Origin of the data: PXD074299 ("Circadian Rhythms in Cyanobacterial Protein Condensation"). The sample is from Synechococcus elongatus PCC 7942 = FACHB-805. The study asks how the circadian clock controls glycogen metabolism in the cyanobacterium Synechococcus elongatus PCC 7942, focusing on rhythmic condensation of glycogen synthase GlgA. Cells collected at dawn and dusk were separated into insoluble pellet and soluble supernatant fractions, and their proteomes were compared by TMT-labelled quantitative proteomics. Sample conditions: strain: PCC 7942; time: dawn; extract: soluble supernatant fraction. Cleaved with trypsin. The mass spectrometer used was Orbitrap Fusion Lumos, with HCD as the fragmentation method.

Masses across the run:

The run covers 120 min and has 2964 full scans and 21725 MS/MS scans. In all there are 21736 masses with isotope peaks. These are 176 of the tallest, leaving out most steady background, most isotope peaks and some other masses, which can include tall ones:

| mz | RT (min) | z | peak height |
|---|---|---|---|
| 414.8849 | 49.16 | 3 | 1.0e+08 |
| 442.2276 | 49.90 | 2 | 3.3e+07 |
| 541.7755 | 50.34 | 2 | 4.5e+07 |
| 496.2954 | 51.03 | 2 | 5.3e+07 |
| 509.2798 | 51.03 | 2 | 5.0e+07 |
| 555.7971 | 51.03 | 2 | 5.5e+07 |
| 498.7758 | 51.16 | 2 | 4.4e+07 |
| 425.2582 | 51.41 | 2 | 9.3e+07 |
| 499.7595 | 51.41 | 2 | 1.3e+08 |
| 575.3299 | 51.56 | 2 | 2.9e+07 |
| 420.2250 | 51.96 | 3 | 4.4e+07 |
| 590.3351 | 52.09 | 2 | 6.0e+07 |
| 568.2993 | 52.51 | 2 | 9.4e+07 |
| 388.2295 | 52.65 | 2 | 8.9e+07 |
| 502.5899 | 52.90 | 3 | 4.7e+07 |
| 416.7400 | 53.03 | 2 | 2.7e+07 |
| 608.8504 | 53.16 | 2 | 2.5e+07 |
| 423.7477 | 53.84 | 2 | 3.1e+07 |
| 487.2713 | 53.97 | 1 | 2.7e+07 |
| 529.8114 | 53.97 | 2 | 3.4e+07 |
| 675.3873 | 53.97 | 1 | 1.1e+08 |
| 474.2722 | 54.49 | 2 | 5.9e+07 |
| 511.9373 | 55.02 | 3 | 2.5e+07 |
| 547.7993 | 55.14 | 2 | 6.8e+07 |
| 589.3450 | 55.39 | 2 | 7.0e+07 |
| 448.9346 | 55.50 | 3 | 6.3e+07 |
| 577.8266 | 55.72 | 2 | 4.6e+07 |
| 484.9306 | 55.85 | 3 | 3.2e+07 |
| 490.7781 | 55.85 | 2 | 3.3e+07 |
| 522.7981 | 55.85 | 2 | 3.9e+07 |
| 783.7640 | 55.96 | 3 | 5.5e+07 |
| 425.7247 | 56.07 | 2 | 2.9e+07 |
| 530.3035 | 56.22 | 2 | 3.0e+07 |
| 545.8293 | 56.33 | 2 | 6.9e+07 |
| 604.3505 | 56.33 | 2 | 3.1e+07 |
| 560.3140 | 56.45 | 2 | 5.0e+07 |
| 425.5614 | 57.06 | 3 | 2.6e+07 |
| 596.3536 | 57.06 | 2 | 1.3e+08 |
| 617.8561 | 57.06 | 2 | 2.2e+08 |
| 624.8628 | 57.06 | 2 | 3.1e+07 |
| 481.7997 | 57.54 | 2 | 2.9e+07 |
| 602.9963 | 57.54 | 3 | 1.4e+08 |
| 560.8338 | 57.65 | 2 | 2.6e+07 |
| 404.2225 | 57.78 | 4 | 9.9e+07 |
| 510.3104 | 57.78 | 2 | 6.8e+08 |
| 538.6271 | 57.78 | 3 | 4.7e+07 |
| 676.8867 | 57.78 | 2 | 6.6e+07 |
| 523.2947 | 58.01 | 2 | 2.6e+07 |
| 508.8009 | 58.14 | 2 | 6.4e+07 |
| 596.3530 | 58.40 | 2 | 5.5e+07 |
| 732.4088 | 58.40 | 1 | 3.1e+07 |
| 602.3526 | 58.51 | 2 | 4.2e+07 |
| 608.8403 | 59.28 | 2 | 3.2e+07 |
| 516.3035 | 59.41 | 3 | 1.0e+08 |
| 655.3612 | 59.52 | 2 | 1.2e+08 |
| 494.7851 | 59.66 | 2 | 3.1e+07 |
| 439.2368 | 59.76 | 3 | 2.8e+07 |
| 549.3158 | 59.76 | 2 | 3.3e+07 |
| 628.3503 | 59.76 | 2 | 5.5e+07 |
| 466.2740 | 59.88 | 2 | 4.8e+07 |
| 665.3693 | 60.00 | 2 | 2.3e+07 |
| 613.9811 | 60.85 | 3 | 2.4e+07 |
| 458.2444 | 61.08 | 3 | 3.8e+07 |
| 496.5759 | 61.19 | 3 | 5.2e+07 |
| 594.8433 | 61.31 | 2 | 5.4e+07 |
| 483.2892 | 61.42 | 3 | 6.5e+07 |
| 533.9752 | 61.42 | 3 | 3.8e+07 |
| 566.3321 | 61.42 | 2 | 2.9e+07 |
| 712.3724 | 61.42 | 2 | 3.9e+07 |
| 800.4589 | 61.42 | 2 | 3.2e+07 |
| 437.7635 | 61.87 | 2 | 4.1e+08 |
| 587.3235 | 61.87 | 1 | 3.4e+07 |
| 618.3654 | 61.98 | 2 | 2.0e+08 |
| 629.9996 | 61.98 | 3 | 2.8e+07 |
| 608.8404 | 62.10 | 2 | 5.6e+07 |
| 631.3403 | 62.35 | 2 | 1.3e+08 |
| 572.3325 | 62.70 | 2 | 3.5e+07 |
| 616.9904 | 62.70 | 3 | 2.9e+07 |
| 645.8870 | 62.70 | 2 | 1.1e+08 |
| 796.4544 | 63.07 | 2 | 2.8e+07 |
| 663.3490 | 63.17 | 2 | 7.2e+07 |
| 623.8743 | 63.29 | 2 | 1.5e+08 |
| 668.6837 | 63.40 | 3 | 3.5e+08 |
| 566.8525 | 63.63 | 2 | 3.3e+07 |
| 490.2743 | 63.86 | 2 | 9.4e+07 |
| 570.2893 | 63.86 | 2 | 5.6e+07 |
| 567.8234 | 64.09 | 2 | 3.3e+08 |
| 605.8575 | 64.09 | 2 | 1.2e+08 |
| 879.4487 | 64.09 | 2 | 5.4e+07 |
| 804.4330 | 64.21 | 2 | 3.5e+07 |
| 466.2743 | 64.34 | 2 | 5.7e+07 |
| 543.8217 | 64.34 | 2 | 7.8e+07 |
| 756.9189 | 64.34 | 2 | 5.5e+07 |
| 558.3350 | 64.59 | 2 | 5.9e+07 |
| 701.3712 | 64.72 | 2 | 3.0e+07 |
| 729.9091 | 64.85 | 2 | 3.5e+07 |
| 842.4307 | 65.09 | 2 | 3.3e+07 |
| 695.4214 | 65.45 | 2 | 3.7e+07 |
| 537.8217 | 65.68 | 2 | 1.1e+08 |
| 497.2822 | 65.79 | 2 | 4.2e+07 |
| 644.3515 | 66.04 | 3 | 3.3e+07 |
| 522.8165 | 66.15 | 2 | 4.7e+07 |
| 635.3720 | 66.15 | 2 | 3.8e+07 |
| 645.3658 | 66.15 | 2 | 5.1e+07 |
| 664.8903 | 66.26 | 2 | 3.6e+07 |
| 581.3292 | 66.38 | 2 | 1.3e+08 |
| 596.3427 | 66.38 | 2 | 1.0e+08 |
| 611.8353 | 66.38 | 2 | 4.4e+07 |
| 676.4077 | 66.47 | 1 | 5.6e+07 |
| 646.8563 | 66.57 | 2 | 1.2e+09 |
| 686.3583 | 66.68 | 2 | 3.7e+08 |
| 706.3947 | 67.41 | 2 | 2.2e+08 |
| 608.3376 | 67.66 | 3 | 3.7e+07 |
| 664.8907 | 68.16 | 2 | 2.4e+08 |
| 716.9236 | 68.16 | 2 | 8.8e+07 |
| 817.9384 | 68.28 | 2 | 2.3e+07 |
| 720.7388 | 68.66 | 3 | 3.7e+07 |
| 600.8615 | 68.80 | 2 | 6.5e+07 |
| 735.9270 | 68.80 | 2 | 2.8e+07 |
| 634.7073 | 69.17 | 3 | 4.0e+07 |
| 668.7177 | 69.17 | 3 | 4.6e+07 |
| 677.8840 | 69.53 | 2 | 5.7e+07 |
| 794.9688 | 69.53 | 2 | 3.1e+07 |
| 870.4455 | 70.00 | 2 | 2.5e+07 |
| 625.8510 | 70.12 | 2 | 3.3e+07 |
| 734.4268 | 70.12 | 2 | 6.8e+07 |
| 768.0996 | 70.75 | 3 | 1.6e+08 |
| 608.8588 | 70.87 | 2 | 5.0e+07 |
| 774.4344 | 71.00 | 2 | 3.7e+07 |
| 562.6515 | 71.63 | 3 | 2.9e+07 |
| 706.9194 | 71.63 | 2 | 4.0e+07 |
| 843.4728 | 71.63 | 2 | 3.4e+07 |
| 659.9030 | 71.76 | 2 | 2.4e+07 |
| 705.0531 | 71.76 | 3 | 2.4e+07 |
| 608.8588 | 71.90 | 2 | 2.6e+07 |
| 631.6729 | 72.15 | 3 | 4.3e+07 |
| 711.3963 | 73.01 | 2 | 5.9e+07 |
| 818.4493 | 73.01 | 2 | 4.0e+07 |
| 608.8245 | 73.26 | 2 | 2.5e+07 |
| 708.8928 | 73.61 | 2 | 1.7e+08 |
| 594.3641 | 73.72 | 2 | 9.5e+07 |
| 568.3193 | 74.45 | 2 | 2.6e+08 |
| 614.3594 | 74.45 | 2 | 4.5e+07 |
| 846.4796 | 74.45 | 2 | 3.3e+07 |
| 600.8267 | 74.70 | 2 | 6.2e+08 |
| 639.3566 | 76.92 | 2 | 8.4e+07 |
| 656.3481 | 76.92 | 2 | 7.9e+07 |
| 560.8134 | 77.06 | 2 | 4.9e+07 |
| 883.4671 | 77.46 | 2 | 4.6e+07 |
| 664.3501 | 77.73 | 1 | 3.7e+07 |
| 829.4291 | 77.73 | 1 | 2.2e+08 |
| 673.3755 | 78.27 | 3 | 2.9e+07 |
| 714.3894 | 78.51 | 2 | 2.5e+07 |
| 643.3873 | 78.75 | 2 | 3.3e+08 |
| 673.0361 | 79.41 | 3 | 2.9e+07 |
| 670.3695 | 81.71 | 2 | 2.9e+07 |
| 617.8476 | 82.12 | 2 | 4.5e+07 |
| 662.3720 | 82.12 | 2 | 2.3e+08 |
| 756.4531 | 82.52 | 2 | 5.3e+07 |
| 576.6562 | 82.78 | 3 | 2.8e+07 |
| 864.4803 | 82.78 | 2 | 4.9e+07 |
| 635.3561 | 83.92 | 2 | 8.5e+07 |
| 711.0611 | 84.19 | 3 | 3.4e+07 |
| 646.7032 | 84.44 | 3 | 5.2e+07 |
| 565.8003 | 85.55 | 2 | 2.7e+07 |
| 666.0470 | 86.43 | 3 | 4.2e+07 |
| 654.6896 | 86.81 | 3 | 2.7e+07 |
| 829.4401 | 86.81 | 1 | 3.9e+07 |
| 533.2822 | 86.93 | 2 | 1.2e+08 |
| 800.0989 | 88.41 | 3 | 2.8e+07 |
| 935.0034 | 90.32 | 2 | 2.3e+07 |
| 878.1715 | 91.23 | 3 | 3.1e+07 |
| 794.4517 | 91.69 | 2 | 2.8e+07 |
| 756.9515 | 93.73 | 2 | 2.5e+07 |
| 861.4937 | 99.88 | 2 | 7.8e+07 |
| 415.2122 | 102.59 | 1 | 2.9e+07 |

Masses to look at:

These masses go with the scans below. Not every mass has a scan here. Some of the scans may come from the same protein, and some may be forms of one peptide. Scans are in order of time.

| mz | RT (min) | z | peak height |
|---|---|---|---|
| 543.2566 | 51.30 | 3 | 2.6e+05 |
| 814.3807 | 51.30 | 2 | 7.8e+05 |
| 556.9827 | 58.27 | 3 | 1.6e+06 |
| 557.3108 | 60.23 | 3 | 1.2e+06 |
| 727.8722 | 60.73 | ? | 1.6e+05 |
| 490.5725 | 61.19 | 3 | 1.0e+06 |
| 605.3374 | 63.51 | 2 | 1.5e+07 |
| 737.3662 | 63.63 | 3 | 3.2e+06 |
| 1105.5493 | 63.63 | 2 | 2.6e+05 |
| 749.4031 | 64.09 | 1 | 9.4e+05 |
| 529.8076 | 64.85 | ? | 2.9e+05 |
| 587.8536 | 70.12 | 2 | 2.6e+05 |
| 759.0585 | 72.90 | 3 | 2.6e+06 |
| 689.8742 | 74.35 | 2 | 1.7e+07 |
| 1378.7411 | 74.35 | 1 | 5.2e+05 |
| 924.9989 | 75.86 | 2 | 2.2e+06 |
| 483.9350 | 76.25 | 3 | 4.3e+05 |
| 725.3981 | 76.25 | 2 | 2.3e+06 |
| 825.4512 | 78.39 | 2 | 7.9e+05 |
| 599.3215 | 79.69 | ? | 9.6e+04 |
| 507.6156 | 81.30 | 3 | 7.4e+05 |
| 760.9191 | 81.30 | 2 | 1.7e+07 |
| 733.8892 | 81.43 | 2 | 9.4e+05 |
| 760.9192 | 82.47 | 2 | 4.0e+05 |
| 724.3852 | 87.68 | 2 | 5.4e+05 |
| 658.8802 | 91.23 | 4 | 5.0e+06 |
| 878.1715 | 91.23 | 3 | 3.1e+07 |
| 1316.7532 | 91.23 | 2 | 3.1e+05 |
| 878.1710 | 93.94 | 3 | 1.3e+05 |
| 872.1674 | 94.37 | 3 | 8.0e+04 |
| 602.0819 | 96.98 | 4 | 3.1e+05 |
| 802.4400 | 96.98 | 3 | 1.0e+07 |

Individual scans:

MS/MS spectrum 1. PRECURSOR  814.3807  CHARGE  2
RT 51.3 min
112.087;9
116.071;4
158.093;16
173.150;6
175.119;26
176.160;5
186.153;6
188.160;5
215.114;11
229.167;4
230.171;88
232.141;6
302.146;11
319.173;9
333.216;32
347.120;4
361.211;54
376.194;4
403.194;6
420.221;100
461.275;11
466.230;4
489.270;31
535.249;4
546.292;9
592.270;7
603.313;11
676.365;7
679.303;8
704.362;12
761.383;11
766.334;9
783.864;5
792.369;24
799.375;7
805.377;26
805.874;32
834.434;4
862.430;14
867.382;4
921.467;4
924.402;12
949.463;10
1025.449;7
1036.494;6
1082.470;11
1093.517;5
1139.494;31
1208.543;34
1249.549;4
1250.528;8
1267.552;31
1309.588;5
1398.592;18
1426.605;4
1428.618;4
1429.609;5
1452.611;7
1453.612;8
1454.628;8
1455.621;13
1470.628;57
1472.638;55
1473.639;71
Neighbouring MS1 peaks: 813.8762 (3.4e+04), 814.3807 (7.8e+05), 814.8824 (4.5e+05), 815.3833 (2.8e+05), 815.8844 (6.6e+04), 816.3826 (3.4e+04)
Top candidate: [TMT6plex]-MQGGTGTSSGDTSGR - almost certain
Source protein: Uncharacterized protein (Synpcc7942_2483, Q31KA6)
Interpreted peaks: 175.12 y1, 232.14 y2, 319.17 y3, 420.22 y4, 535.25 y5, 592.27 y6, 679.30 y7, 766.33 y8, 867.38 y9, 924.40 y10, 1025.45 y11, 1082.47 y12, 1139.49 y13, 1267.55 y14, 361.21 b1, 489.27 b2, 546.29 b3, 603.31 b4, 704.36 b5, 761.38 b6, 862.43 b7, 949.46 b8, 1036.49 b9, 1093.52 b10, 1208.54 b11, 1309.59 b12, 158.09 y1-17, 215.11 y2-17, 302.15 y3-17, 403.19 y4-17, 1249.55 y14-18, 1250.53 y14-17, 333.22 a1, 461.28 a2, 676.37 a5, 834.43 a7, 921.47 a8, 805.38 p-18^2, 805.87 p-17^2, 347.12 internal SSGD, 112.09 immonium R-17, 230.17 intact tag

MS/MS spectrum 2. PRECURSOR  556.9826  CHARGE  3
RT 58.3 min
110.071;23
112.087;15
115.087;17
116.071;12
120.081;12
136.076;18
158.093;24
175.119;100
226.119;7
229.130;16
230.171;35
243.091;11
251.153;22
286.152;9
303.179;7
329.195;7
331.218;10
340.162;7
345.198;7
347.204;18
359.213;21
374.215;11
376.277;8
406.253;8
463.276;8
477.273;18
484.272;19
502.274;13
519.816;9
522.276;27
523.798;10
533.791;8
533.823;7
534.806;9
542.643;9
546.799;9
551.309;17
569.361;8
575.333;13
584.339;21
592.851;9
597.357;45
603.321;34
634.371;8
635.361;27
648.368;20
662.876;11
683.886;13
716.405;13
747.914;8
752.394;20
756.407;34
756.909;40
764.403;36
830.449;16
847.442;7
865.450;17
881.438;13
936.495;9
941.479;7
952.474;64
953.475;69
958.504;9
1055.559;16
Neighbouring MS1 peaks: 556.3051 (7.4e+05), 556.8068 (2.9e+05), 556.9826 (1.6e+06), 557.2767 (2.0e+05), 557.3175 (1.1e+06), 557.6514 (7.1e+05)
Top candidate: [TMT6plex]-DRLPQNLTQAQR - almost certain
Source protein: 6-phosphogluconate dehydrogenase, decarboxylating (gnd, P21577)
Interpreted peaks: 175.12 y1, 303.18 y2, 374.22 y3, 502.27 y4, 603.32 y5, 716.41 y6, 830.45 y7, 958.50 y8, 1055.56 y9, 662.88 y11^2, 345.20 b1, 251.15 b2^2, 477.27 b6^2, 584.34 b8^2, 648.37 b9^2, 683.89 b10^2, 747.91 b11^2, 158.09 y1-17, 286.15 y2-17, 941.48 y8-17, 484.27 b2-17, 597.36 b3-17, 575.33 b8-18^2, 551.31 p-17^3, 226.12 internal PQ, 340.16 internal PQN, 112.09 immonium R-17, 230.17 intact tag
Probable co-eluting peptide: [TMT6plex]-EYIETAR, 2+, precursor 555.80. Ions: 347.20 y3, 522.28 b2, 635.36 b3, 752.39 y6, 764.40 b4, 865.45 b5, 936.50 b6

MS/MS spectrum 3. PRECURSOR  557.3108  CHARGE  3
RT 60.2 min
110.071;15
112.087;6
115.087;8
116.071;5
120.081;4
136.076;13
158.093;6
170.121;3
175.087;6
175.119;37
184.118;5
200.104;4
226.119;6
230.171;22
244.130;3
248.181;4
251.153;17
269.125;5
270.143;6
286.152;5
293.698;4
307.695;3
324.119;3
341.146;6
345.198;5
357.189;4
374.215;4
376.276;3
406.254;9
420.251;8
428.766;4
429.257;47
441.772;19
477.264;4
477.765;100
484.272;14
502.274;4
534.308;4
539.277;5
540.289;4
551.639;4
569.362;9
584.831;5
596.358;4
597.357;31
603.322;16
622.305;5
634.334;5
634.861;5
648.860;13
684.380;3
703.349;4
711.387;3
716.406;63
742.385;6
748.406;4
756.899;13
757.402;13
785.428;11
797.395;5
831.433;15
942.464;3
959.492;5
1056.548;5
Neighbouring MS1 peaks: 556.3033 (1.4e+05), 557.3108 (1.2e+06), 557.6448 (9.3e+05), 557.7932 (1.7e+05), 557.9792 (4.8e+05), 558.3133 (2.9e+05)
Against scan 2, this peptide measures about 0.98 Da heavier. The peaks in common include that scan's b1, b2^2, y1, y3, y4, y5 and y6. Moved by the same mass, divided by the ion's charge: that scan's b6^2 to 477.77, b8^2 to 584.83, b9^2 to 648.86, b10^2 to 684.38, b11^2 to 748.41.
Top candidate: [TMT6plex]-DRLPQN[Deamidated]LTQAQR - almost certain
Source protein: 6-phosphogluconate dehydrogenase, decarboxylating (gnd, P21577)
Interpreted peaks: 175.12 y1, 374.22 y3, 502.27 y4, 603.32 y5, 716.41 y6, 831.43 y7, 959.49 y8, 1056.55 y9, 345.20 b1, 251.15 b2^2, 307.70 b3^2, 420.25 b5^2, 477.77 b6^2, 534.31 b7^2, 584.83 b8^2, 648.86 b9^2, 684.38 b10^2, 748.41 b11^2, 158.09 y1-17, 286.15 y2-17, 357.19 y3-17, 942.46 y8-17, 484.27 b2-17, 597.36 b3-17, 551.64 p-17^3, 200.10 internal QA, 226.12 internal PQ, 341.15 internal PQN[Deamidated], 112.09 immonium R-17, 230.17 intact tag

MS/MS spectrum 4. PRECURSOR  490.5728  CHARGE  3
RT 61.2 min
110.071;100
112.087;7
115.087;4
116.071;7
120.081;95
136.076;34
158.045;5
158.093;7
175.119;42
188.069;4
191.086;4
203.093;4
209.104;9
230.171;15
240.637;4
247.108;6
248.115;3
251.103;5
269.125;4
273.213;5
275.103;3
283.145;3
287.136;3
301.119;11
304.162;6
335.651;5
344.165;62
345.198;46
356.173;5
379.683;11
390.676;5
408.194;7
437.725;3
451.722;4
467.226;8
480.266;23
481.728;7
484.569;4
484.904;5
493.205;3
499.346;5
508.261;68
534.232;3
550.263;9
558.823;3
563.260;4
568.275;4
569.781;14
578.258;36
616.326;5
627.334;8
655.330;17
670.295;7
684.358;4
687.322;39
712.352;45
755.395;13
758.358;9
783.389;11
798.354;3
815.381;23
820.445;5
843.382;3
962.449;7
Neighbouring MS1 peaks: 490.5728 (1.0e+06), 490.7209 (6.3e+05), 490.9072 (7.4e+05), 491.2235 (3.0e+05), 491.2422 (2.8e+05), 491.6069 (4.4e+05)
Top candidate: [TMT6plex]-DYFGAHT[Dehydrated]YER - more likely than not
Source protein: 6-phosphogluconate dehydrogenase, decarboxylating (gnd, P21577), if the peptide is right
Interpreted peaks: 175.12 y1, 304.16 y2, 467.23 y3, 550.26 y4, 687.32 y5, 344.17 y5^2, 758.36 y6, 379.68 y6^2, 815.38 y7, 408.19 y7^2, 962.45 y8, 481.73 y8^2, 563.26 y9^2, 345.20 b1, 508.26 b2, 655.33 b3, 712.35 b4, 783.39 b5, 158.09 y1-17, 287.14 y2-17, 670.30 y5-17, 335.65 y5-17^2, 798.35 y7-17, 451.72 b6-18^2, 480.27 a2, 627.33 a3, 684.36 a4, 755.40 a5, 484.57 p-18^3, 209.10 internal AH, 247.11 internal T[Dehydrated]Y, 110.07 immonium H, 112.09 immonium R-17, 120.08 immonium F, 136.08 immonium Y, 230.17 intact tag, 484.90 p-18^3 isotope

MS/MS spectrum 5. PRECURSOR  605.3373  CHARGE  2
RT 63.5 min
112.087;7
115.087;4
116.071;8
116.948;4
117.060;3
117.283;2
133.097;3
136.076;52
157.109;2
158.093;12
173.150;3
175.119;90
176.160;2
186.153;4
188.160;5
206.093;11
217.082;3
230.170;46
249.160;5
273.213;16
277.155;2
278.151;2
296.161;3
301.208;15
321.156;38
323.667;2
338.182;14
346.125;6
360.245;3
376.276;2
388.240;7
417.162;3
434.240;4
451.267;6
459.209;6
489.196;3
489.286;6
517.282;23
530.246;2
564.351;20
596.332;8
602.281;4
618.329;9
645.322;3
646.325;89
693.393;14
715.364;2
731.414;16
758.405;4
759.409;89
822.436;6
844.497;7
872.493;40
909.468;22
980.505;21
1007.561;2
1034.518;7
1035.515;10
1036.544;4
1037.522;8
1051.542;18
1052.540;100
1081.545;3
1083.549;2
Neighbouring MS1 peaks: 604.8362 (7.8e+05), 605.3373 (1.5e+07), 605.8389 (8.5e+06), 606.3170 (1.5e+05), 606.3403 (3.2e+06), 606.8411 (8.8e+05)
Top candidate: [TMT6plex]-ASEELIYR - almost certain
Source protein: HAD-superfamily subfamily IA (Synpcc7942_2346, Q31KP3)
Interpreted peaks: 175.12 y1, 338.18 y2, 451.27 y3, 564.35 y4, 693.39 y5, 822.44 y6, 909.47 y7, 301.21 b1, 388.24 b2, 517.28 b3, 646.33 b4, 759.41 b5, 872.49 b6, 157.11 y1-18, 158.09 y1-17, 321.16 y2-17, 434.24 y3-17, 273.21 a1, 360.25 a2, 489.29 a3, 618.33 a4, 731.41 a5, 844.50 a6, 596.33 p-18^2, 217.08 internal SE, 249.16 internal IY-28, 277.16 internal IY, 346.13 internal SEE, 459.21 internal SEEL, 112.09 immonium R-17, 136.08 immonium Y, 230.17 intact tag

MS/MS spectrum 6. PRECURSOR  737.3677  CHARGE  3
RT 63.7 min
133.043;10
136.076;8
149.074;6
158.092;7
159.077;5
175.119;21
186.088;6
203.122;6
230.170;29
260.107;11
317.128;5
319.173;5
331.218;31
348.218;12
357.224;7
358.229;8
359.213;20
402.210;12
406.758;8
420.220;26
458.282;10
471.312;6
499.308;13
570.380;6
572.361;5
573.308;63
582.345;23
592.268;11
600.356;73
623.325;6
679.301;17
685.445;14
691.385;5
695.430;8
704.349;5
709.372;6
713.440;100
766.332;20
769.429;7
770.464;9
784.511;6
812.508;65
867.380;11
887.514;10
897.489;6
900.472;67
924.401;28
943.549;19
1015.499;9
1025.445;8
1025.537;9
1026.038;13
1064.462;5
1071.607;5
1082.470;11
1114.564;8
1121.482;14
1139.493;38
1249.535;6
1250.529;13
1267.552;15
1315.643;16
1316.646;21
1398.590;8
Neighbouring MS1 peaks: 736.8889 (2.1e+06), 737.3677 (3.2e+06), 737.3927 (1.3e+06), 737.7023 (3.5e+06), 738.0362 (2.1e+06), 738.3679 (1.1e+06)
Compared with scan 1, this peptide measures about 582.33 Da heavier. Shared peaks include scan 1's y7, y8, y9, y10, y11, y12, y13 and y14. Moved by the same mass: scan 1's b1 to 943.55 (b7 here), b2 to 1071.61 (b8 here).
Top candidate: [TMT6plex]-TPATIVMQGGTGTSSGDTSGR - almost certain
Source protein: Uncharacterized protein (Synpcc7942_2483, Q31KA6)
Interpreted peaks: 175.12 y1, 319.17 y3, 420.22 y4, 592.27 y6, 679.30 y7, 766.33 y8, 867.38 y9, 924.40 y10, 1025.45 y11, 1082.47 y12, 1139.49 y13, 1267.55 y14, 1398.59 y15, 331.22 b1, 499.31 b3, 600.36 b4, 713.44 b5, 812.51 b6, 943.55 b7, 1071.61 b8, 158.09 y1-17, 402.21 y4-18, 1064.46 y12-18, 1121.48 y13-18, 1249.54 y14-18, 1250.53 y14-17, 582.35 b4-18, 695.43 b5-18, 471.31 a3, 572.36 a4, 685.45 a5, 784.51 a6, 159.08 internal GT, 186.09 internal QG, 260.11 internal MQ, 317.13 internal MQG, 230.17 intact tag

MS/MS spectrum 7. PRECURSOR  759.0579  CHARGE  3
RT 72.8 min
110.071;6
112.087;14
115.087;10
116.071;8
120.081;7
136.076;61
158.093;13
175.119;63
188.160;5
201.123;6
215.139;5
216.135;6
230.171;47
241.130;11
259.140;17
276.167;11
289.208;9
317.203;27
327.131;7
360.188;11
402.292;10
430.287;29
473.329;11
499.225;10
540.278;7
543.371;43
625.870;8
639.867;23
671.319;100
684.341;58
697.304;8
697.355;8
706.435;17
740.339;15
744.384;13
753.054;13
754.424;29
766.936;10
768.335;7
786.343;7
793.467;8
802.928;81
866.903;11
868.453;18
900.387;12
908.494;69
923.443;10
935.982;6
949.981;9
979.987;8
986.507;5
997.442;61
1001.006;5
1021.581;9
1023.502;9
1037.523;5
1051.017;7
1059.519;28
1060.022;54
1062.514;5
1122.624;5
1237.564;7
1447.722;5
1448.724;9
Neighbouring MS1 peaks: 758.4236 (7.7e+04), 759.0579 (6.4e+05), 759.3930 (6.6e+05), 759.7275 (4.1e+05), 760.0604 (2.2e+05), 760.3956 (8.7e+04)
Top candidate: [TMT6plex]-SLLYSDITRPGGN[Deamidated]MYTTR - almost certain
Source protein: Allophycocyanin beta chain (apcB, P06113)
Interpreted peaks: 175.12 y1, 276.17 y2, 540.28 y4, 671.32 y5, 786.34 y6, 900.39 y8, 997.44 y9, 499.23 y9^2, 684.34 y12^2, 866.90 y15^2, 923.44 y16^2, 979.99 y17^2, 317.20 b1, 430.29 b2, 543.37 b3, 706.44 b4, 793.47 b5, 908.49 b6, 1021.58 b7, 1122.62 b8, 639.87 b9^2, 802.93 b13^2, 868.45 b14^2, 949.98 b15^2, 158.09 y1-17, 259.14 y2-17, 360.19 y3-17, 768.34 y6-18, 1237.56 y11-17, 289.21 a1, 402.29 a2, 753.05 p-18^3, 215.14 internal IT, 327.13 internal PGGN[Deamidated], 112.09 immonium R-17, 136.08 immonium Y, 230.17 intact tag

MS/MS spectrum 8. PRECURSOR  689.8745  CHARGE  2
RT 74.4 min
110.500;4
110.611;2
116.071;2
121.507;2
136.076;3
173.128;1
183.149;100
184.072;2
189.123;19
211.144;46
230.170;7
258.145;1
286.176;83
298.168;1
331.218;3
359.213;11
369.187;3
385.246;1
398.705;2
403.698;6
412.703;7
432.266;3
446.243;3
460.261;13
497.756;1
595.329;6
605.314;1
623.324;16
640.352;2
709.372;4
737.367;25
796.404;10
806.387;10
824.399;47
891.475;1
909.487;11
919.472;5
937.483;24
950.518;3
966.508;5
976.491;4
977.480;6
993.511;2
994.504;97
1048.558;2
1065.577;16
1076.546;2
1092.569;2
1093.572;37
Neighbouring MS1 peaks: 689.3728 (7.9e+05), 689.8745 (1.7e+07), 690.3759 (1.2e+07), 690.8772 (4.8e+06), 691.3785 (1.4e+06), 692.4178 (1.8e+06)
Top candidate: [TMT6plex]-ETYNSLGVPIG - almost certain
Source protein: Allophycocyanin beta chain (apcB, P06113)
Interpreted peaks: 189.12 y2, 286.18 y3, 385.25 y4, 359.21 b1, 460.26 b2, 623.32 b3, 737.37 b4, 824.40 b5, 937.48 b6, 994.50 b7, 1093.57 b8, 605.31 b3-18, 806.39 b5-18, 976.49 b7-18, 977.48 b7-17, 1076.55 b8-17, 331.22 a1, 432.27 a2, 595.33 a3, 709.37 a4, 796.40 a5, 909.49 a6, 966.51 a7, 1065.58 a8, 183.15 internal PI-28, 211.14 internal PI, 258.15 internal SLG, 136.08 immonium Y, 230.17 intact tag

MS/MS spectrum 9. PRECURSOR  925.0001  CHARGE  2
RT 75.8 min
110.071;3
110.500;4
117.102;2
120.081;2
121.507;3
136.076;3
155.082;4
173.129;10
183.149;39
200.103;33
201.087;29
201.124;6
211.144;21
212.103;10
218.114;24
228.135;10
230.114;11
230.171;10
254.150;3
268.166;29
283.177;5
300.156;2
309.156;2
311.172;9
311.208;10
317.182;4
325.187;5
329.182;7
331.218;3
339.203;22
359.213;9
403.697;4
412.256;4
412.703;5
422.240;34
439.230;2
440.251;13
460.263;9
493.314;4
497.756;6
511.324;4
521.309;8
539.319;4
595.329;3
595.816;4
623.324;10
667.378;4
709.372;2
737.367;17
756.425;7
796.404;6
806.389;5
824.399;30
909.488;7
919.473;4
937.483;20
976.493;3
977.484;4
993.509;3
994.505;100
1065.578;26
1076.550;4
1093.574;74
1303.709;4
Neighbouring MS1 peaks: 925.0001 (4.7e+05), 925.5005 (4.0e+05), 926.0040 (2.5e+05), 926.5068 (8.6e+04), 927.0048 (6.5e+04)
Compared with scan 8, the neutral mass is about 470.25 Da heavier. Shared peaks include that scan's b1, b2, b3, b4, b5, b6, b7 and b8. Moved by the same mass: that scan's y3 to 756.43 (y8 here).
Top candidate: [TMT6plex]-ETYNSLGVPIGATVQA - almost certain
Source protein: Allophycocyanin beta chain (apcB, P06113)
Interpreted peaks: 218.11 y2, 317.18 y3, 756.43 y8, 359.21 b1, 460.26 b2, 623.32 b3, 737.37 b4, 824.40 b5, 937.48 b6, 994.51 b7, 1093.57 b8, 1303.71 b10, 200.10 y2-18, 201.09 y2-17, 300.16 y3-17, 806.39 b5-18, 919.47 b6-18, 976.49 b7-18, 977.48 b7-17, 1076.55 b8-17, 331.22 a1, 595.33 a3, 709.37 a4, 796.40 a5, 909.49 a6, 1065.58 a8, 173.13 internal SL-28, 183.15 internal PI-28, 201.12 internal SL, 211.14 internal PI, 212.10 internal GAT-18, 228.14 internal VQ, 230.11 internal GAT, 254.15 internal GVP, 268.17 internal PIG, 311.17 internal TVQ-18, 329.18 internal TVQ, 339.20 internal PIGA, 440.25 internal PIGAT, 539.32 internal PIGATV, 136.08 immonium Y, 230.17 intact tag

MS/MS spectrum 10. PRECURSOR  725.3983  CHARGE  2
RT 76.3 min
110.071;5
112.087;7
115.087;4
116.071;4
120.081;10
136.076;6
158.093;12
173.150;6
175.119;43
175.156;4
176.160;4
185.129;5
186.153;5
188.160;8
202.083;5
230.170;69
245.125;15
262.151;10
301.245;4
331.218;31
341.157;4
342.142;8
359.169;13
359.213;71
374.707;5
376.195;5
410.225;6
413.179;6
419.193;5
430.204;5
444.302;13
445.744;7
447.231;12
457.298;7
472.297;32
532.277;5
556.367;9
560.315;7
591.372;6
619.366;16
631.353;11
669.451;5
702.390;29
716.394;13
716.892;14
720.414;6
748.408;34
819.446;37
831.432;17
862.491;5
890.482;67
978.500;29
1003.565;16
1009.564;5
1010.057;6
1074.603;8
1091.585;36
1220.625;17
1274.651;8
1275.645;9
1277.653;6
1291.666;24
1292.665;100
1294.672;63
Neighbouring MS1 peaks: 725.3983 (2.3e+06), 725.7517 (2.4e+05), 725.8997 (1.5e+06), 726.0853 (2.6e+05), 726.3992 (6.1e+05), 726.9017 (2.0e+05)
Top candidate: [TMT6plex]-ELFEAAIANSR - almost certain
Source protein: ATP-binding region, ATPase-like (SEM0037, Q79N42)
Interpreted peaks: 175.12 y1, 262.15 y2, 376.20 y3, 447.23 y4, 560.32 y5, 631.35 y6, 702.39 y7, 831.43 y8, 978.50 y9, 1091.59 y10, 359.21 b1, 472.30 b2, 619.37 b3, 748.41 b4, 819.45 b5, 890.48 b6, 1003.57 b7, 1074.60 b8, 158.09 y1-17, 245.13 y2-17, 359.17 y3-17, 430.20 y4-17, 331.22 a1, 444.30 a2, 591.37 a3, 720.41 a4, 862.49 a6, 716.39 p-18^2, 716.89 p-17^2, 185.13 internal AI, 202.08 internal NS, 419.19 internal FEAA, 112.09 immonium R-17, 120.08 immonium F, 230.17 intact tag

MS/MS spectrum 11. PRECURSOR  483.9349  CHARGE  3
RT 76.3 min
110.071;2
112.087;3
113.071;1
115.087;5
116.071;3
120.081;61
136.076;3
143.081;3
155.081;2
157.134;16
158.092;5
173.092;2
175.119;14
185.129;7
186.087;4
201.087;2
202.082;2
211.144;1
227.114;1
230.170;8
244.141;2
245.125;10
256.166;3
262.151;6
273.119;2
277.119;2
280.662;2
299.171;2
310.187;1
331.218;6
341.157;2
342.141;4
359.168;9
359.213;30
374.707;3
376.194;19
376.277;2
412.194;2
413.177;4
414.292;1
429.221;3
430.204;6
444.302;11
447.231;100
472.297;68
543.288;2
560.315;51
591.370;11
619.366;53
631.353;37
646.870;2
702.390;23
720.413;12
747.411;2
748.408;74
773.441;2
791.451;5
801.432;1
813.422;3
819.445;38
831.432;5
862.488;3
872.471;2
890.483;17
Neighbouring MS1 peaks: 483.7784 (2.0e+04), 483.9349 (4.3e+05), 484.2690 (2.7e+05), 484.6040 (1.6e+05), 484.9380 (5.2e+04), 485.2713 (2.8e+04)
Same neutral mass as scan 10, in a different charge state and at about the same time. Shared peaks include that scan's y1, y2, y3, y4, y5, y6, y7 and y8.
Top candidate: [TMT6plex]-ELFEAAIANSR - almost certain
Source protein: ATP-binding region, ATPase-like (SEM0037, Q79N42)
Interpreted peaks: 175.12 y1, 262.15 y2, 376.19 y3, 447.23 y4, 560.32 y5, 280.66 y5^2, 631.35 y6, 702.39 y7, 831.43 y8, 359.21 b1, 472.30 b2, 619.37 b3, 748.41 b4, 819.45 b5, 890.48 b6, 158.09 y1-17, 244.14 y2-18, 245.13 y2-17, 359.17 y3-17, 429.22 y4-18, 430.20 y4-17, 543.29 y5-17, 813.42 y8-18, 801.43 b5-18, 872.47 b6-18, 331.22 a1, 444.30 a2, 591.37 a3, 720.41 a4, 791.45 a5, 862.49 a6, 115.09 internal AA-28, 143.08 internal AA, 157.13 internal AI-28, 173.09 internal EA-28, 185.13 internal AI, 186.09 internal AN, 201.09 internal EA, 202.08 internal NS, 256.17 internal AAI, 273.12 internal ANS, 277.12 internal FE, 299.17 internal IAN, 112.09 immonium R-17, 120.08 immonium F, 230.17 intact tag

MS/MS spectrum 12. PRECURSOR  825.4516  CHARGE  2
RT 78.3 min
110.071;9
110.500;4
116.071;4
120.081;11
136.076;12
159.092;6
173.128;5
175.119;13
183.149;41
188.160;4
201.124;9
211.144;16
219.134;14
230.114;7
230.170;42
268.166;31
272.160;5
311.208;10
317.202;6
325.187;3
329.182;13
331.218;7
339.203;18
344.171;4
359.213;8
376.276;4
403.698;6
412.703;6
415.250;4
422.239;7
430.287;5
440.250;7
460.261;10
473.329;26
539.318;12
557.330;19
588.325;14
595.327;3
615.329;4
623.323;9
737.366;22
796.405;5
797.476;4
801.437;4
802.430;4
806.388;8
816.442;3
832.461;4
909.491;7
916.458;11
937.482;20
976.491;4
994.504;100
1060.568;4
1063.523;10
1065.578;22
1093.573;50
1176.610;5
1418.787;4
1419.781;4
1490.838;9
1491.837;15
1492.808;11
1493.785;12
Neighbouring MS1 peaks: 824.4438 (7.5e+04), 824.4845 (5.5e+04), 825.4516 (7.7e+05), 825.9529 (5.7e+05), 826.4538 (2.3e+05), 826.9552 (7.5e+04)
Against scan 9, this peptide measures about 199.10 Da lighter. The peaks in common include that scan's b1, b2, b3, b4, b6, b7 and b8. Shifted by that mass: scan 9's y8 to 557.33 (y6 here).
Top candidate: [TMT6plex]-ETYNSLGVPIGATV - almost certain
Source protein: Allophycocyanin beta chain (apcB, P06113)
Interpreted peaks: 219.13 y2, 557.33 y6, 359.21 b1, 460.26 b2, 623.32 b3, 737.37 b4, 937.48 b6, 994.50 b7, 1093.57 b8, 201.12 y2-18, 272.16 y3-18, 329.18 y4-18, 539.32 y6-18, 806.39 b5-18, 976.49 b7-18, 331.22 a1, 595.33 a3, 909.49 a6, 1065.58 a8, 816.44 p-18^2, 183.15 internal PI-28, 211.14 internal PI, 230.11 internal GAT, 268.17 internal PIG, 339.20 internal PIGA, 440.25 internal PIGAT, 136.08 immonium Y, 230.17 intact tag

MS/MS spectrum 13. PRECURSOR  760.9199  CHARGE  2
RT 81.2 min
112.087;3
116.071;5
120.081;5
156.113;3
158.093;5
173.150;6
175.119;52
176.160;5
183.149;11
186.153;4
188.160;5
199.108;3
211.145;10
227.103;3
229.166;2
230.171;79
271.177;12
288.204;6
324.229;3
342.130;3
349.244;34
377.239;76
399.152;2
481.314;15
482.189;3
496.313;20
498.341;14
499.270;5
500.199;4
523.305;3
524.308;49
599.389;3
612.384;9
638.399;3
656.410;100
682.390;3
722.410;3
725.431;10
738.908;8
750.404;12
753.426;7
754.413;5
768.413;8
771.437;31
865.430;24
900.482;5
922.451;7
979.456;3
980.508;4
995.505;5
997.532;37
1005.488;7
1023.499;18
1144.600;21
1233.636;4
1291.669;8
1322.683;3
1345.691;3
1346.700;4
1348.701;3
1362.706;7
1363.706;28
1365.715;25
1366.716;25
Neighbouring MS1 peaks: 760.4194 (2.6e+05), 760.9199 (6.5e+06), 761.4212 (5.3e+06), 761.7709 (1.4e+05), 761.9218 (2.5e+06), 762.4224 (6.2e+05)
Top candidate: [TMT6plex]-FFPEN[Deamidated]GTPILR - almost certain
Source protein: Uncharacterized protein (Synpcc7942_2483, Q31KA6)
Interpreted peaks: 175.12 y1, 288.20 y2, 498.34 y4, 599.39 y5, 656.41 y6, 771.44 y7, 900.48 y8, 997.53 y9, 499.27 y9^2, 1144.60 y10, 377.24 b1, 524.31 b2, 750.40 b4, 865.43 b5, 922.45 b6, 1023.50 b7, 1233.64 b9, 158.09 y1-17, 271.18 y2-17, 481.31 y4-17, 638.40 y6-18, 753.43 y7-18, 754.41 y7-17, 980.51 y9-17, 1005.49 b7-18, 349.24 a1, 496.31 a2, 722.41 a4, 995.51 a7, 183.15 internal PI-28, 199.11 internal TP, 211.15 internal PI, 227.10 internal PE, 324.23 internal PIL, 342.13 internal PEN[Deamidated], 399.15 internal PEN[Deamidated]G, 500.20 internal PEN[Deamidated]GT, 112.09 immonium R-17, 120.08 immonium F, 230.17 intact tag

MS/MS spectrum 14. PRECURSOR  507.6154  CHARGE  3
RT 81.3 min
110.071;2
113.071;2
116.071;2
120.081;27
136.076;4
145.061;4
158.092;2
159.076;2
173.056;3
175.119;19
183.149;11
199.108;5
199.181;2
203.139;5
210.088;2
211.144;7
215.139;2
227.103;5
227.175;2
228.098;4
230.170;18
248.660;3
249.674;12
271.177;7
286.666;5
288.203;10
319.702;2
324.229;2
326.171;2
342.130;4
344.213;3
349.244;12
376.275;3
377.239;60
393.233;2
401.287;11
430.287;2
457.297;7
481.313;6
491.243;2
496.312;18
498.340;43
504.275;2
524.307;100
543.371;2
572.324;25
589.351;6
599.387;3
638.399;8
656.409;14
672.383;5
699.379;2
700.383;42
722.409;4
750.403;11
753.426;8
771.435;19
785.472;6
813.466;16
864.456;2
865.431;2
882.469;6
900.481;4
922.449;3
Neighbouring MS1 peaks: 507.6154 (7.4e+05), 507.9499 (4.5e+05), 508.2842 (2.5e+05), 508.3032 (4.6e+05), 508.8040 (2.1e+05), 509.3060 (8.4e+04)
The same neutral mass as scan 13, in a different charge state and at about the same time. Recurring here: that scan's b6, y1, y2, y4, y5, y6, y7 and y8.
Top candidate: [TMT6plex]-FFPEN[Deamidated]GTPILR - almost certain
Source protein: Uncharacterized protein (Synpcc7942_2483, Q31KA6)
Interpreted peaks: 175.12 y1, 288.20 y2, 401.29 y3, 498.34 y4, 249.67 y4^2, 599.39 y5, 656.41 y6, 771.44 y7, 900.48 y8, 377.24 b1, 524.31 b2, 750.40 b4, 865.43 b5, 922.45 b6, 158.09 y1-17, 271.18 y2-17, 481.31 y4-17, 638.40 y6-18, 319.70 y6-18^2, 753.43 y7-18, 882.47 y8-18, 349.24 a1, 496.31 a2, 722.41 a4, 145.06 internal N[Deamidated]G-28, 159.08 internal GT, 173.06 internal N[Deamidated]G, 183.15 internal PI-28, 199.11 internal TP, 199.18 internal IL-28, 211.14 internal PI, 227.10 internal PE, 227.18 internal IL, 324.23 internal PIL, 342.13 internal PEN[Deamidated], 120.08 immonium F, 230.17 intact tag

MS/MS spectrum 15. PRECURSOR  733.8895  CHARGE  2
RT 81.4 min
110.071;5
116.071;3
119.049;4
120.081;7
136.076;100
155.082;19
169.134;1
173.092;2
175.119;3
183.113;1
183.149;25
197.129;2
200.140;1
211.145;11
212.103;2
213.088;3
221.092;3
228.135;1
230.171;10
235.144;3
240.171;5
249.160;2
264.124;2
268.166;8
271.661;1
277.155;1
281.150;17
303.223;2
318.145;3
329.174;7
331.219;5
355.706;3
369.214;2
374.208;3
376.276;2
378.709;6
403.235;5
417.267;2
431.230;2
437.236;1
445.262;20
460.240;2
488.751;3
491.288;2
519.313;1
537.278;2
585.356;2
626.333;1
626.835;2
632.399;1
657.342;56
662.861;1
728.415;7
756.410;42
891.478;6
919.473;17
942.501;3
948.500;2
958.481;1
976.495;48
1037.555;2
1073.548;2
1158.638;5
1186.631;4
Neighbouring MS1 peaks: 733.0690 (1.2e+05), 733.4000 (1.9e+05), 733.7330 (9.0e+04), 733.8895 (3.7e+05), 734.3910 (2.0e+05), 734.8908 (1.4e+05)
Top candidate: [TMT6plex]-TNPDVYGPLYV - almost certain
Source protein: Uncharacterized protein (Synpcc7942_2483, Q31KA6)
Interpreted peaks: 281.15 y2, 491.29 y4, 331.22 b1, 445.26 b2, 657.34 b4, 756.41 b5, 919.47 b6, 976.50 b7, 1073.55 b8, 1186.63 b9, 958.48 b7-18, 303.22 a1, 417.27 a2, 728.42 a5, 891.48 a6, 948.50 a7, 1158.64 a9, 155.08 internal GP, 183.15 internal PL-28, 211.15 internal PL, 212.10 internal NP, 213.09 internal PD, 221.09 internal YG, 249.16 internal LY-28, 268.17 internal GPL, 277.16 internal LY, 318.15 internal YGP, 374.21 internal PLY, 431.23 internal YGPL, 136.08 immonium Y, 230.17 intact tag

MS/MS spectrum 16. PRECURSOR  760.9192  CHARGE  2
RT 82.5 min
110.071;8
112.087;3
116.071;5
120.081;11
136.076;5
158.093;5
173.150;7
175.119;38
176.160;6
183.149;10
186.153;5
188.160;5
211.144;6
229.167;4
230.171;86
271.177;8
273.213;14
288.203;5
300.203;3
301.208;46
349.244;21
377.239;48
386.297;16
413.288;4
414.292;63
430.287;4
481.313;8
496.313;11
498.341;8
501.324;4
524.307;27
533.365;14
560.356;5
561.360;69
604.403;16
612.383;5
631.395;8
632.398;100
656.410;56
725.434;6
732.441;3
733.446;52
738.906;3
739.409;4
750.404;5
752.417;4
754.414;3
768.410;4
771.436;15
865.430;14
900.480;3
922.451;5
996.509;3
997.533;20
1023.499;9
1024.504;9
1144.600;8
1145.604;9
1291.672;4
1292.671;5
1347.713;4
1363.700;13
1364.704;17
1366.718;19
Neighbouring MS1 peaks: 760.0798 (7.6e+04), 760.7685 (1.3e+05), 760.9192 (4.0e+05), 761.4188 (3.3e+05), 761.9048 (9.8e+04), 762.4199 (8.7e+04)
The same neutral mass as scan 14, at another charge. The peaks in common include that scan's b5, b6, y1, y2, y4, y6, y7 and y8.
Top candidate: [TMT6plex]-FFPEN[Deamidated]GTPILR - almost certain
Source protein: Uncharacterized protein (Synpcc7942_2483, Q31KA6)
Interpreted peaks: 175.12 y1, 288.20 y2, 498.34 y4, 656.41 y6, 771.44 y7, 900.48 y8, 997.53 y9, 1144.60 y10, 377.24 b1, 524.31 b2, 750.40 b4, 865.43 b5, 922.45 b6, 1023.50 b7, 158.09 y1-17, 271.18 y2-17, 481.31 y4-17, 754.41 y7-17, 349.24 a1, 496.31 a2, 112.09 immonium R-17, 120.08 immonium F, 230.17 intact tag, 1024.50 b7 isotope, 1145.60 y10 isotope

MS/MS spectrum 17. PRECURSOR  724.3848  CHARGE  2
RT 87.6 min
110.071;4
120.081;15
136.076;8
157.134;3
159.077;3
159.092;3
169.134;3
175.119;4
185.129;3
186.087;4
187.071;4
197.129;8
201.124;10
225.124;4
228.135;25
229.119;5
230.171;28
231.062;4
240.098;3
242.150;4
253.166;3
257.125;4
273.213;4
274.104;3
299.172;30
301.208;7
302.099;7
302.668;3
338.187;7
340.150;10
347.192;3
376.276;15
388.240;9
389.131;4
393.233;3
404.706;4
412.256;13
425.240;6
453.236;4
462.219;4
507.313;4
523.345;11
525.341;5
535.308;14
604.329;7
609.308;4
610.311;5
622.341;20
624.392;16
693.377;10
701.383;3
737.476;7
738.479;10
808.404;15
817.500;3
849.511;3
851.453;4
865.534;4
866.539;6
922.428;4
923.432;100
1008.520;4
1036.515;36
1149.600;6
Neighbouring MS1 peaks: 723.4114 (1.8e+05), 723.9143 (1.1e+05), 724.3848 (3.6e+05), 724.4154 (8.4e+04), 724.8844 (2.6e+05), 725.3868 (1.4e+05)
Top candidate: none found

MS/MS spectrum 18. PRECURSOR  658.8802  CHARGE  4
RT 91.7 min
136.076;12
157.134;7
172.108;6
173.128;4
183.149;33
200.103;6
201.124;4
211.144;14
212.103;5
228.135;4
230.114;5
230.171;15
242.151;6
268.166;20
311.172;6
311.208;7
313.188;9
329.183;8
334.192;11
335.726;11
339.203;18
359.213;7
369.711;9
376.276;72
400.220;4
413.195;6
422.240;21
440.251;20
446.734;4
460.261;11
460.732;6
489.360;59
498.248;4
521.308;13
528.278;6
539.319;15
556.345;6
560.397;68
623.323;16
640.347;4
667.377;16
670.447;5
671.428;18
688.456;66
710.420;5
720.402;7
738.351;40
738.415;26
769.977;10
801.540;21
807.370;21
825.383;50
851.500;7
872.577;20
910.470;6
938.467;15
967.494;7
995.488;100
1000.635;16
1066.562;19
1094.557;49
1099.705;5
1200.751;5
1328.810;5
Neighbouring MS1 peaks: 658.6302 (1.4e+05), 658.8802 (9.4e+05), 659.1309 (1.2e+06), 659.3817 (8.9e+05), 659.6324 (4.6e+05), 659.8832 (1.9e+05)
Relative to scan 9, the neutral mass is about 783.51 Da heavier. Recurring here: scan 9's b1, b2 and b3.
Top candidate: [TMT6plex]-ETYN[Deamidated]SLGVPIGATVQAIQAIK[TMT6plex] - almost certain
Source protein: Allophycocyanin beta chain (apcB, P06113)
Interpreted peaks: 376.28 y1, 489.36 y2, 560.40 y3, 688.46 y4, 801.54 y5, 872.58 y6, 1000.64 y7, 1099.71 y8, 1200.75 y9, 1328.81 y11, 769.98 y13^2, 359.21 b1, 460.26 b2, 623.32 b3, 738.35 b4, 825.38 b5, 938.47 b6, 995.49 b7, 1094.56 b8, 670.45 y4-18, 671.43 y4-17, 807.37 b5-18, 910.47 a6, 967.49 a7, 1066.56 a8, 172.11 internal QA-28, 173.13 internal SL-28, 183.15 internal PI-28, 200.10 internal QA, 201.12 internal SL, 211.14 internal PI, 212.10 internal GAT-18, 228.14 internal VQ, 230.11 internal GAT, 242.15 internal IQ, 268.17 internal PIG, 311.17 internal TVQ-18, 313.19 internal QAI, 329.18 internal TVQ, 339.20 internal PIGA, 400.22 internal ATVQ, 440.25 internal PIGAT, 539.32 internal PIGATV, 136.08 immonium Y, 230.17 intact tag

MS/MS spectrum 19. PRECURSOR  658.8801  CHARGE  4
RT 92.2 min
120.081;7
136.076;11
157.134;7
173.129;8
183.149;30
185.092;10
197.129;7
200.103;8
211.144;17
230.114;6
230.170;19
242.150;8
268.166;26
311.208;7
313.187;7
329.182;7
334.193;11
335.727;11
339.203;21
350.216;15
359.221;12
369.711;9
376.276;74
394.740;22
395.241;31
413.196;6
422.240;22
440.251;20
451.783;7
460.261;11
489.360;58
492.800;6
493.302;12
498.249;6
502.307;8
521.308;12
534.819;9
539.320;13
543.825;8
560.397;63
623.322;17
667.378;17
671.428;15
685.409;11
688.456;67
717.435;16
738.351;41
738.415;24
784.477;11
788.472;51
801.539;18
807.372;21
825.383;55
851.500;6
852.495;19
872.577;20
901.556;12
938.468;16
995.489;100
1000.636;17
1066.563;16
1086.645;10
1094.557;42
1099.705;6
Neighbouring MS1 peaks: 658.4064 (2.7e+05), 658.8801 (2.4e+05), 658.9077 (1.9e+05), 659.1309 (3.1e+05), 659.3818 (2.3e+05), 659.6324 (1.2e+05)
Same precursor as scan 18 and at about the same time. The peaks in common include that scan's y1, y2, y3, y4, y5, y6, y7 and y8.
Top candidate: [TMT6plex]-ETYN[Deamidated]SLGVPIGATVQAIQAIK[TMT6plex] - almost certain
Source protein: Allophycocyanin beta chain (apcB, P06113)
Interpreted peaks: 376.28 y1, 489.36 y2, 560.40 y3, 688.46 y4, 801.54 y5, 872.58 y6, 1000.64 y7, 1099.71 y8, 460.26 b2, 623.32 b3, 738.35 b4, 825.38 b5, 938.47 b6, 995.49 b7, 1094.56 b8, 671.43 y4-17, 807.37 b5-18, 1066.56 a8, 183.15 internal PI-28, 197.13 internal VP, 200.10 internal QA, 211.14 internal PI, 230.11 internal GAT, 242.15 internal IQ, 268.17 internal PIG, 313.19 internal QAI, 329.18 internal TVQ, 339.20 internal PIGA, 440.25 internal PIGAT, 539.32 internal PIGATV, 136.08 immonium Y, 230.17 intact tag

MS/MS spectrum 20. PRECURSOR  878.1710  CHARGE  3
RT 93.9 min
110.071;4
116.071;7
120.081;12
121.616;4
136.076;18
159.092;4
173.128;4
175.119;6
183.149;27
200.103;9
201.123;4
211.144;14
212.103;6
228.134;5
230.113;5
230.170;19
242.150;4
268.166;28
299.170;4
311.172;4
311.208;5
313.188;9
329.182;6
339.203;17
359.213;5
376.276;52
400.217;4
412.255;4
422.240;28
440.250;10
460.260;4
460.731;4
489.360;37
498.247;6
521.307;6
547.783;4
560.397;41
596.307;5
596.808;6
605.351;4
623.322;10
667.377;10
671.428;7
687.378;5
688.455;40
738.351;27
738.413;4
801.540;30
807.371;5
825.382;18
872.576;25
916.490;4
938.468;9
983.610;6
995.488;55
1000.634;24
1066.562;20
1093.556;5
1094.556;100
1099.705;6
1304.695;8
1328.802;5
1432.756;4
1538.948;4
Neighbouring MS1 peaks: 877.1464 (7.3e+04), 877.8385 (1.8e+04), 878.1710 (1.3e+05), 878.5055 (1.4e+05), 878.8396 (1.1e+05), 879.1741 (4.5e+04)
The same neutral mass as scan 19, at another charge, but 2 min later. Shared peaks include that scan's y1, y2, y3, y4, y5, y6, y7 and y8.
Top candidate: [TMT6plex]-ETYN[Deamidated]SLGVPIGATVQAIQAIK[TMT6plex] - almost certain
Source protein: Allophycocyanin beta chain (apcB, P06113)
Interpreted peaks: 376.28 y1, 489.36 y2, 560.40 y3, 688.46 y4, 801.54 y5, 872.58 y6, 1000.63 y7, 1099.71 y8, 1328.80 y11, 1538.95 y13, 359.21 b1, 460.26 b2, 623.32 b3, 738.35 b4, 825.38 b5, 938.47 b6, 995.49 b7, 1094.56 b8, 1304.70 b10, 1432.76 b12, 671.43 y4-17, 983.61 y7-17, 807.37 b5-18, 1066.56 a8, 173.13 internal SL-28, 183.15 internal PI-28, 200.10 internal QA, 201.12 internal SL, 211.14 internal PI, 212.10 internal GAT-18, 228.13 internal VQ, 230.11 internal GAT, 242.15 internal IQ, 268.17 internal PIG, 299.17 internal VQA, 311.17 internal TVQ-18, 313.19 internal QAI, 329.18 internal TVQ, 339.20 internal PIGA, 400.22 internal ATVQ, 412.26 internal VQAI, 440.25 internal PIGAT, 136.08 immonium Y, 230.17 intact tag

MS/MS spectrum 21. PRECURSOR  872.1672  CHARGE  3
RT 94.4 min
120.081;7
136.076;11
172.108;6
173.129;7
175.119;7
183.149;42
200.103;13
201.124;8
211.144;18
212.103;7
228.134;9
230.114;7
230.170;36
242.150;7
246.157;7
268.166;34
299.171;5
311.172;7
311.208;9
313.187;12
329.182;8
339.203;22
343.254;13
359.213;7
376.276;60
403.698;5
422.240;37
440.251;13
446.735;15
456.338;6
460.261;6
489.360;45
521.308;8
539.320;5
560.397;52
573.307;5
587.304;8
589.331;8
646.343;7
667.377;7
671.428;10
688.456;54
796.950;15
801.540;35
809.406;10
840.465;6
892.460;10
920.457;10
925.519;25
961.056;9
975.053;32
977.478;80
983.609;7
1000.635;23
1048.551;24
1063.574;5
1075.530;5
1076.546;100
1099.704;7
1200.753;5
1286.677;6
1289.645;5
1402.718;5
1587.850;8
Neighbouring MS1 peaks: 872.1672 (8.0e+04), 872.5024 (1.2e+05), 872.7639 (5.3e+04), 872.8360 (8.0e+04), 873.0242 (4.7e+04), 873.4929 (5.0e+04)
Compared with scan 20, this peptide measures about 18.01 Da lighter. Shared peaks include that scan's b2, y1, y2, y3, y4, y5, y7 and y8. Shifted by that mass: scan 20's b6 to 920.46, b7 to 977.48, b8 to 1076.55, b10 to 1286.68.
Top candidate: [TMT6plex]-ETYN[Ammonia-loss]SLGVPIGATVQAIQAIK[TMT6plex] - more likely than not
Source protein: Allophycocyanin beta chain (apcB, P06113), if the peptide is right
Interpreted peaks: 376.28 y1, 489.36 y2, 560.40 y3, 688.46 y4, 801.54 y5, 1000.64 y7, 1099.70 y8, 1200.75 y9, 359.21 b1, 460.26 b2, 920.46 b6, 977.48 b7, 1076.55 b8, 1286.68 b10, 671.43 y4-17, 983.61 y7-17, 892.46 a6, 1048.55 a8, 172.11 internal QA-28, 173.13 internal SL-28, 183.15 internal PI-28, 200.10 internal QA, 201.12 internal SL, 211.14 internal PI, 212.10 internal GAT-18, 228.13 internal VQ, 230.11 internal GAT, 242.15 internal IQ, 268.17 internal PIG, 299.17 internal VQA, 311.17 internal TVQ-18, 313.19 internal QAI, 329.18 internal TVQ, 339.20 internal PIGA, 440.25 internal PIGAT, 539.32 internal PIGATV, 136.08 immonium Y, 230.17 intact tag

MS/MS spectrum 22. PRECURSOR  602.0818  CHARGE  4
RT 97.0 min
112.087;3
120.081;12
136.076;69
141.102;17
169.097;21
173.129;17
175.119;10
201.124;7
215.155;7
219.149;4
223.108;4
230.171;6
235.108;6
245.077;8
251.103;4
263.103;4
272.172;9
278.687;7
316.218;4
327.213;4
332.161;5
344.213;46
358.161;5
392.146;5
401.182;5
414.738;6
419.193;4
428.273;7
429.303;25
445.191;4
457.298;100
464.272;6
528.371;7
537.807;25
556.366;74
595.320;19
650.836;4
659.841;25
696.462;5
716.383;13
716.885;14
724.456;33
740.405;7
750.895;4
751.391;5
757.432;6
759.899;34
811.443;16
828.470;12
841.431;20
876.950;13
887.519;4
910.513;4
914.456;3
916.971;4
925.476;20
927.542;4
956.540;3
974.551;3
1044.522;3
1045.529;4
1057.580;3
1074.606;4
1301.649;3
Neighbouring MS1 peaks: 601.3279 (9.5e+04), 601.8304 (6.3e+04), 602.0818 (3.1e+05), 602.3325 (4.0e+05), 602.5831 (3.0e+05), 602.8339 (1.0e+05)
Top candidate: [TMT6plex]-NIVPAYSLEDFVASLERPR - almost certain
Source protein: 6-phosphogluconate dehydrogenase, decarboxylating (gnd, P21577)
Interpreted peaks: 175.12 y1, 272.17 y2, 428.27 y3, 757.43 y6, 828.47 y7, 414.74 y7^2, 927.54 y8, 464.27 y8^2, 1074.61 y9, 537.81 y9^2, 595.32 y10^2, 659.84 y11^2, 716.38 y12^2, 759.90 y13^2, 841.43 y14^2, 876.95 y15^2, 925.48 y16^2, 344.21 b1, 457.30 b2, 556.37 b3, 724.46 b5, 887.52 b6, 974.55 b7, 740.41 y6-17, 811.44 y7-17, 910.51 y8-17, 1057.58 y9-17, 1301.65 y11-17, 650.84 y11-18^2, 750.90 y13-18^2, 751.39 y13-17^2, 916.97 y16-17^2, 956.54 b7-18, 316.22 a1, 429.30 a2, 528.37 a3, 696.46 a5, 141.10 internal PA-28, 169.10 internal PA, 173.13 internal SL-28, 201.12 internal SL, 223.11 internal YS-28, 235.11 internal AY, 245.08 internal ED, 251.10 internal YS, 263.10 internal DF, 332.16 internal PAY, 358.16 internal LED, 392.15 internal EDF, 419.19 internal PAYS, 445.19 internal SLED, 112.09 immonium R-17, 120.08 immonium F, 136.08 immonium Y, 230.17 intact tag, 716.89 y12^2 isotope

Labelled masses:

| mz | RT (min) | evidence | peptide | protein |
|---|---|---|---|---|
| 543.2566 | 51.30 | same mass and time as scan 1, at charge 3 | [TMT6plex]-MQGGTGTSSGDTSGR | Uncharacterized protein (Q31KA6) |
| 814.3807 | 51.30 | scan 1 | [TMT6plex]-MQGGTGTSSGDTSGR | Uncharacterized protein (Q31KA6) |
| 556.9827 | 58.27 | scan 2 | [TMT6plex]-DRLPQNLTQAQR | gnd |
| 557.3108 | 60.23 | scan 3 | [TMT6plex]-DRLPQN[Deamidated]LTQAQR | gnd |
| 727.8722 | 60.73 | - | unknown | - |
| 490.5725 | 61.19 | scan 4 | [TMT6plex]-DYFGAHT[Dehydrated]YER (uncertain) | gnd, if the peptide is right |
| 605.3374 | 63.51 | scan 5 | [TMT6plex]-ASEELIYR | HAD-superfamily subfamily IA (Q31KP3) |
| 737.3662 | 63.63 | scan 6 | [TMT6plex]-TPATIVMQGGTGTSSGDTSGR | Uncharacterized protein (Q31KA6) |
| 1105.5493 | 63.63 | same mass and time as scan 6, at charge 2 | [TMT6plex]-TPATIVMQGGTGTSSGDTSGR | Uncharacterized protein (Q31KA6) |
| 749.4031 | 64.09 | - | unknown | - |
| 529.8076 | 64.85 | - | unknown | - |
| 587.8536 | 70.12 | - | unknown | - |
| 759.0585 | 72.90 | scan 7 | [TMT6plex]-SLLYSDITRPGGN[Deamidated]MYTTR | apcB |
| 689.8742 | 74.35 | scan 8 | [TMT6plex]-ETYNSLGVPIG | apcB |
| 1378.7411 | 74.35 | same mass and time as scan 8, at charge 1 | [TMT6plex]-ETYNSLGVPIG | apcB |
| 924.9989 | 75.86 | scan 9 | [TMT6plex]-ETYNSLGVPIGATVQA | apcB |
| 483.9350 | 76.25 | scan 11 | [TMT6plex]-ELFEAAIANSR | ATP-binding region, ATPase-like (Q79N42) |
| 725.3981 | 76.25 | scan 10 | [TMT6plex]-ELFEAAIANSR | ATP-binding region, ATPase-like (Q79N42) |
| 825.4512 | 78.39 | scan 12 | [TMT6plex]-ETYNSLGVPIGATV | apcB |
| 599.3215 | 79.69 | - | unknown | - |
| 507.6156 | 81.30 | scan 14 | [TMT6plex]-FFPEN[Deamidated]GTPILR | Uncharacterized protein (Q31KA6) |
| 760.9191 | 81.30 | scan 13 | [TMT6plex]-FFPEN[Deamidated]GTPILR | Uncharacterized protein (Q31KA6) |
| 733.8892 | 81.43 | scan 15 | [TMT6plex]-TNPDVYGPLYV | Uncharacterized protein (Q31KA6) |
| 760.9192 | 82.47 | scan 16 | [TMT6plex]-FFPEN[Deamidated]GTPILR | Uncharacterized protein (Q31KA6) |
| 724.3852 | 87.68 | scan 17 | unknown | - |
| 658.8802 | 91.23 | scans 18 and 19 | [TMT6plex]-ETYN[Deamidated]SLGVPIGATVQAIQAIK[TMT6plex] | apcB |
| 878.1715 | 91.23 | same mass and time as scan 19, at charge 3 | [TMT6plex]-ETYN[Deamidated]SLGVPIGATVQAIQAIK[TMT6plex] | apcB |
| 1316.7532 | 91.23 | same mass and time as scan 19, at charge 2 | [TMT6plex]-ETYN[Deamidated]SLGVPIGATVQAIQAIK[TMT6plex] | apcB |
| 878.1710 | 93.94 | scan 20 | [TMT6plex]-ETYN[Deamidated]SLGVPIGATVQAIQAIK[TMT6plex] | apcB |
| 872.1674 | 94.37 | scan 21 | [TMT6plex]-ETYN[Ammonia-loss]SLGVPIGATVQAIQAIK[TMT6plex] (uncertain) | apcB, if the peptide is right |
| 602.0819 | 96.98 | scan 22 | [TMT6plex]-NIVPAYSLEDFVASLERPR | gnd |
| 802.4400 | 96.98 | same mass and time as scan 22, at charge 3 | [TMT6plex]-NIVPAYSLEDFVASLERPR | gnd |

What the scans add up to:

- Scans 1, 6, 13, 14, 15 and 16: 4 peptides of Uncharacterized protein (Synpcc7942_2483, Q31KA6). These scans cover residues 171-191, 199-209 and 433-443 of its 494 residues.
- Scans 2, 3 and 22: 2 peptides of 6-phosphogluconate dehydrogenase, decarboxylating (gnd, P21577). These scans cover residues 51-69 and 438-449 of its 471 residues. Scan 4 may belong here too.
- Scans 7, 8, 9, 12, 18, 19 and 20: 5 peptides of Allophycocyanin beta chain (apcB, P06113). These scans cover residues 59-76 and 114-134 of its 161 residues. Scan 21 may belong here too.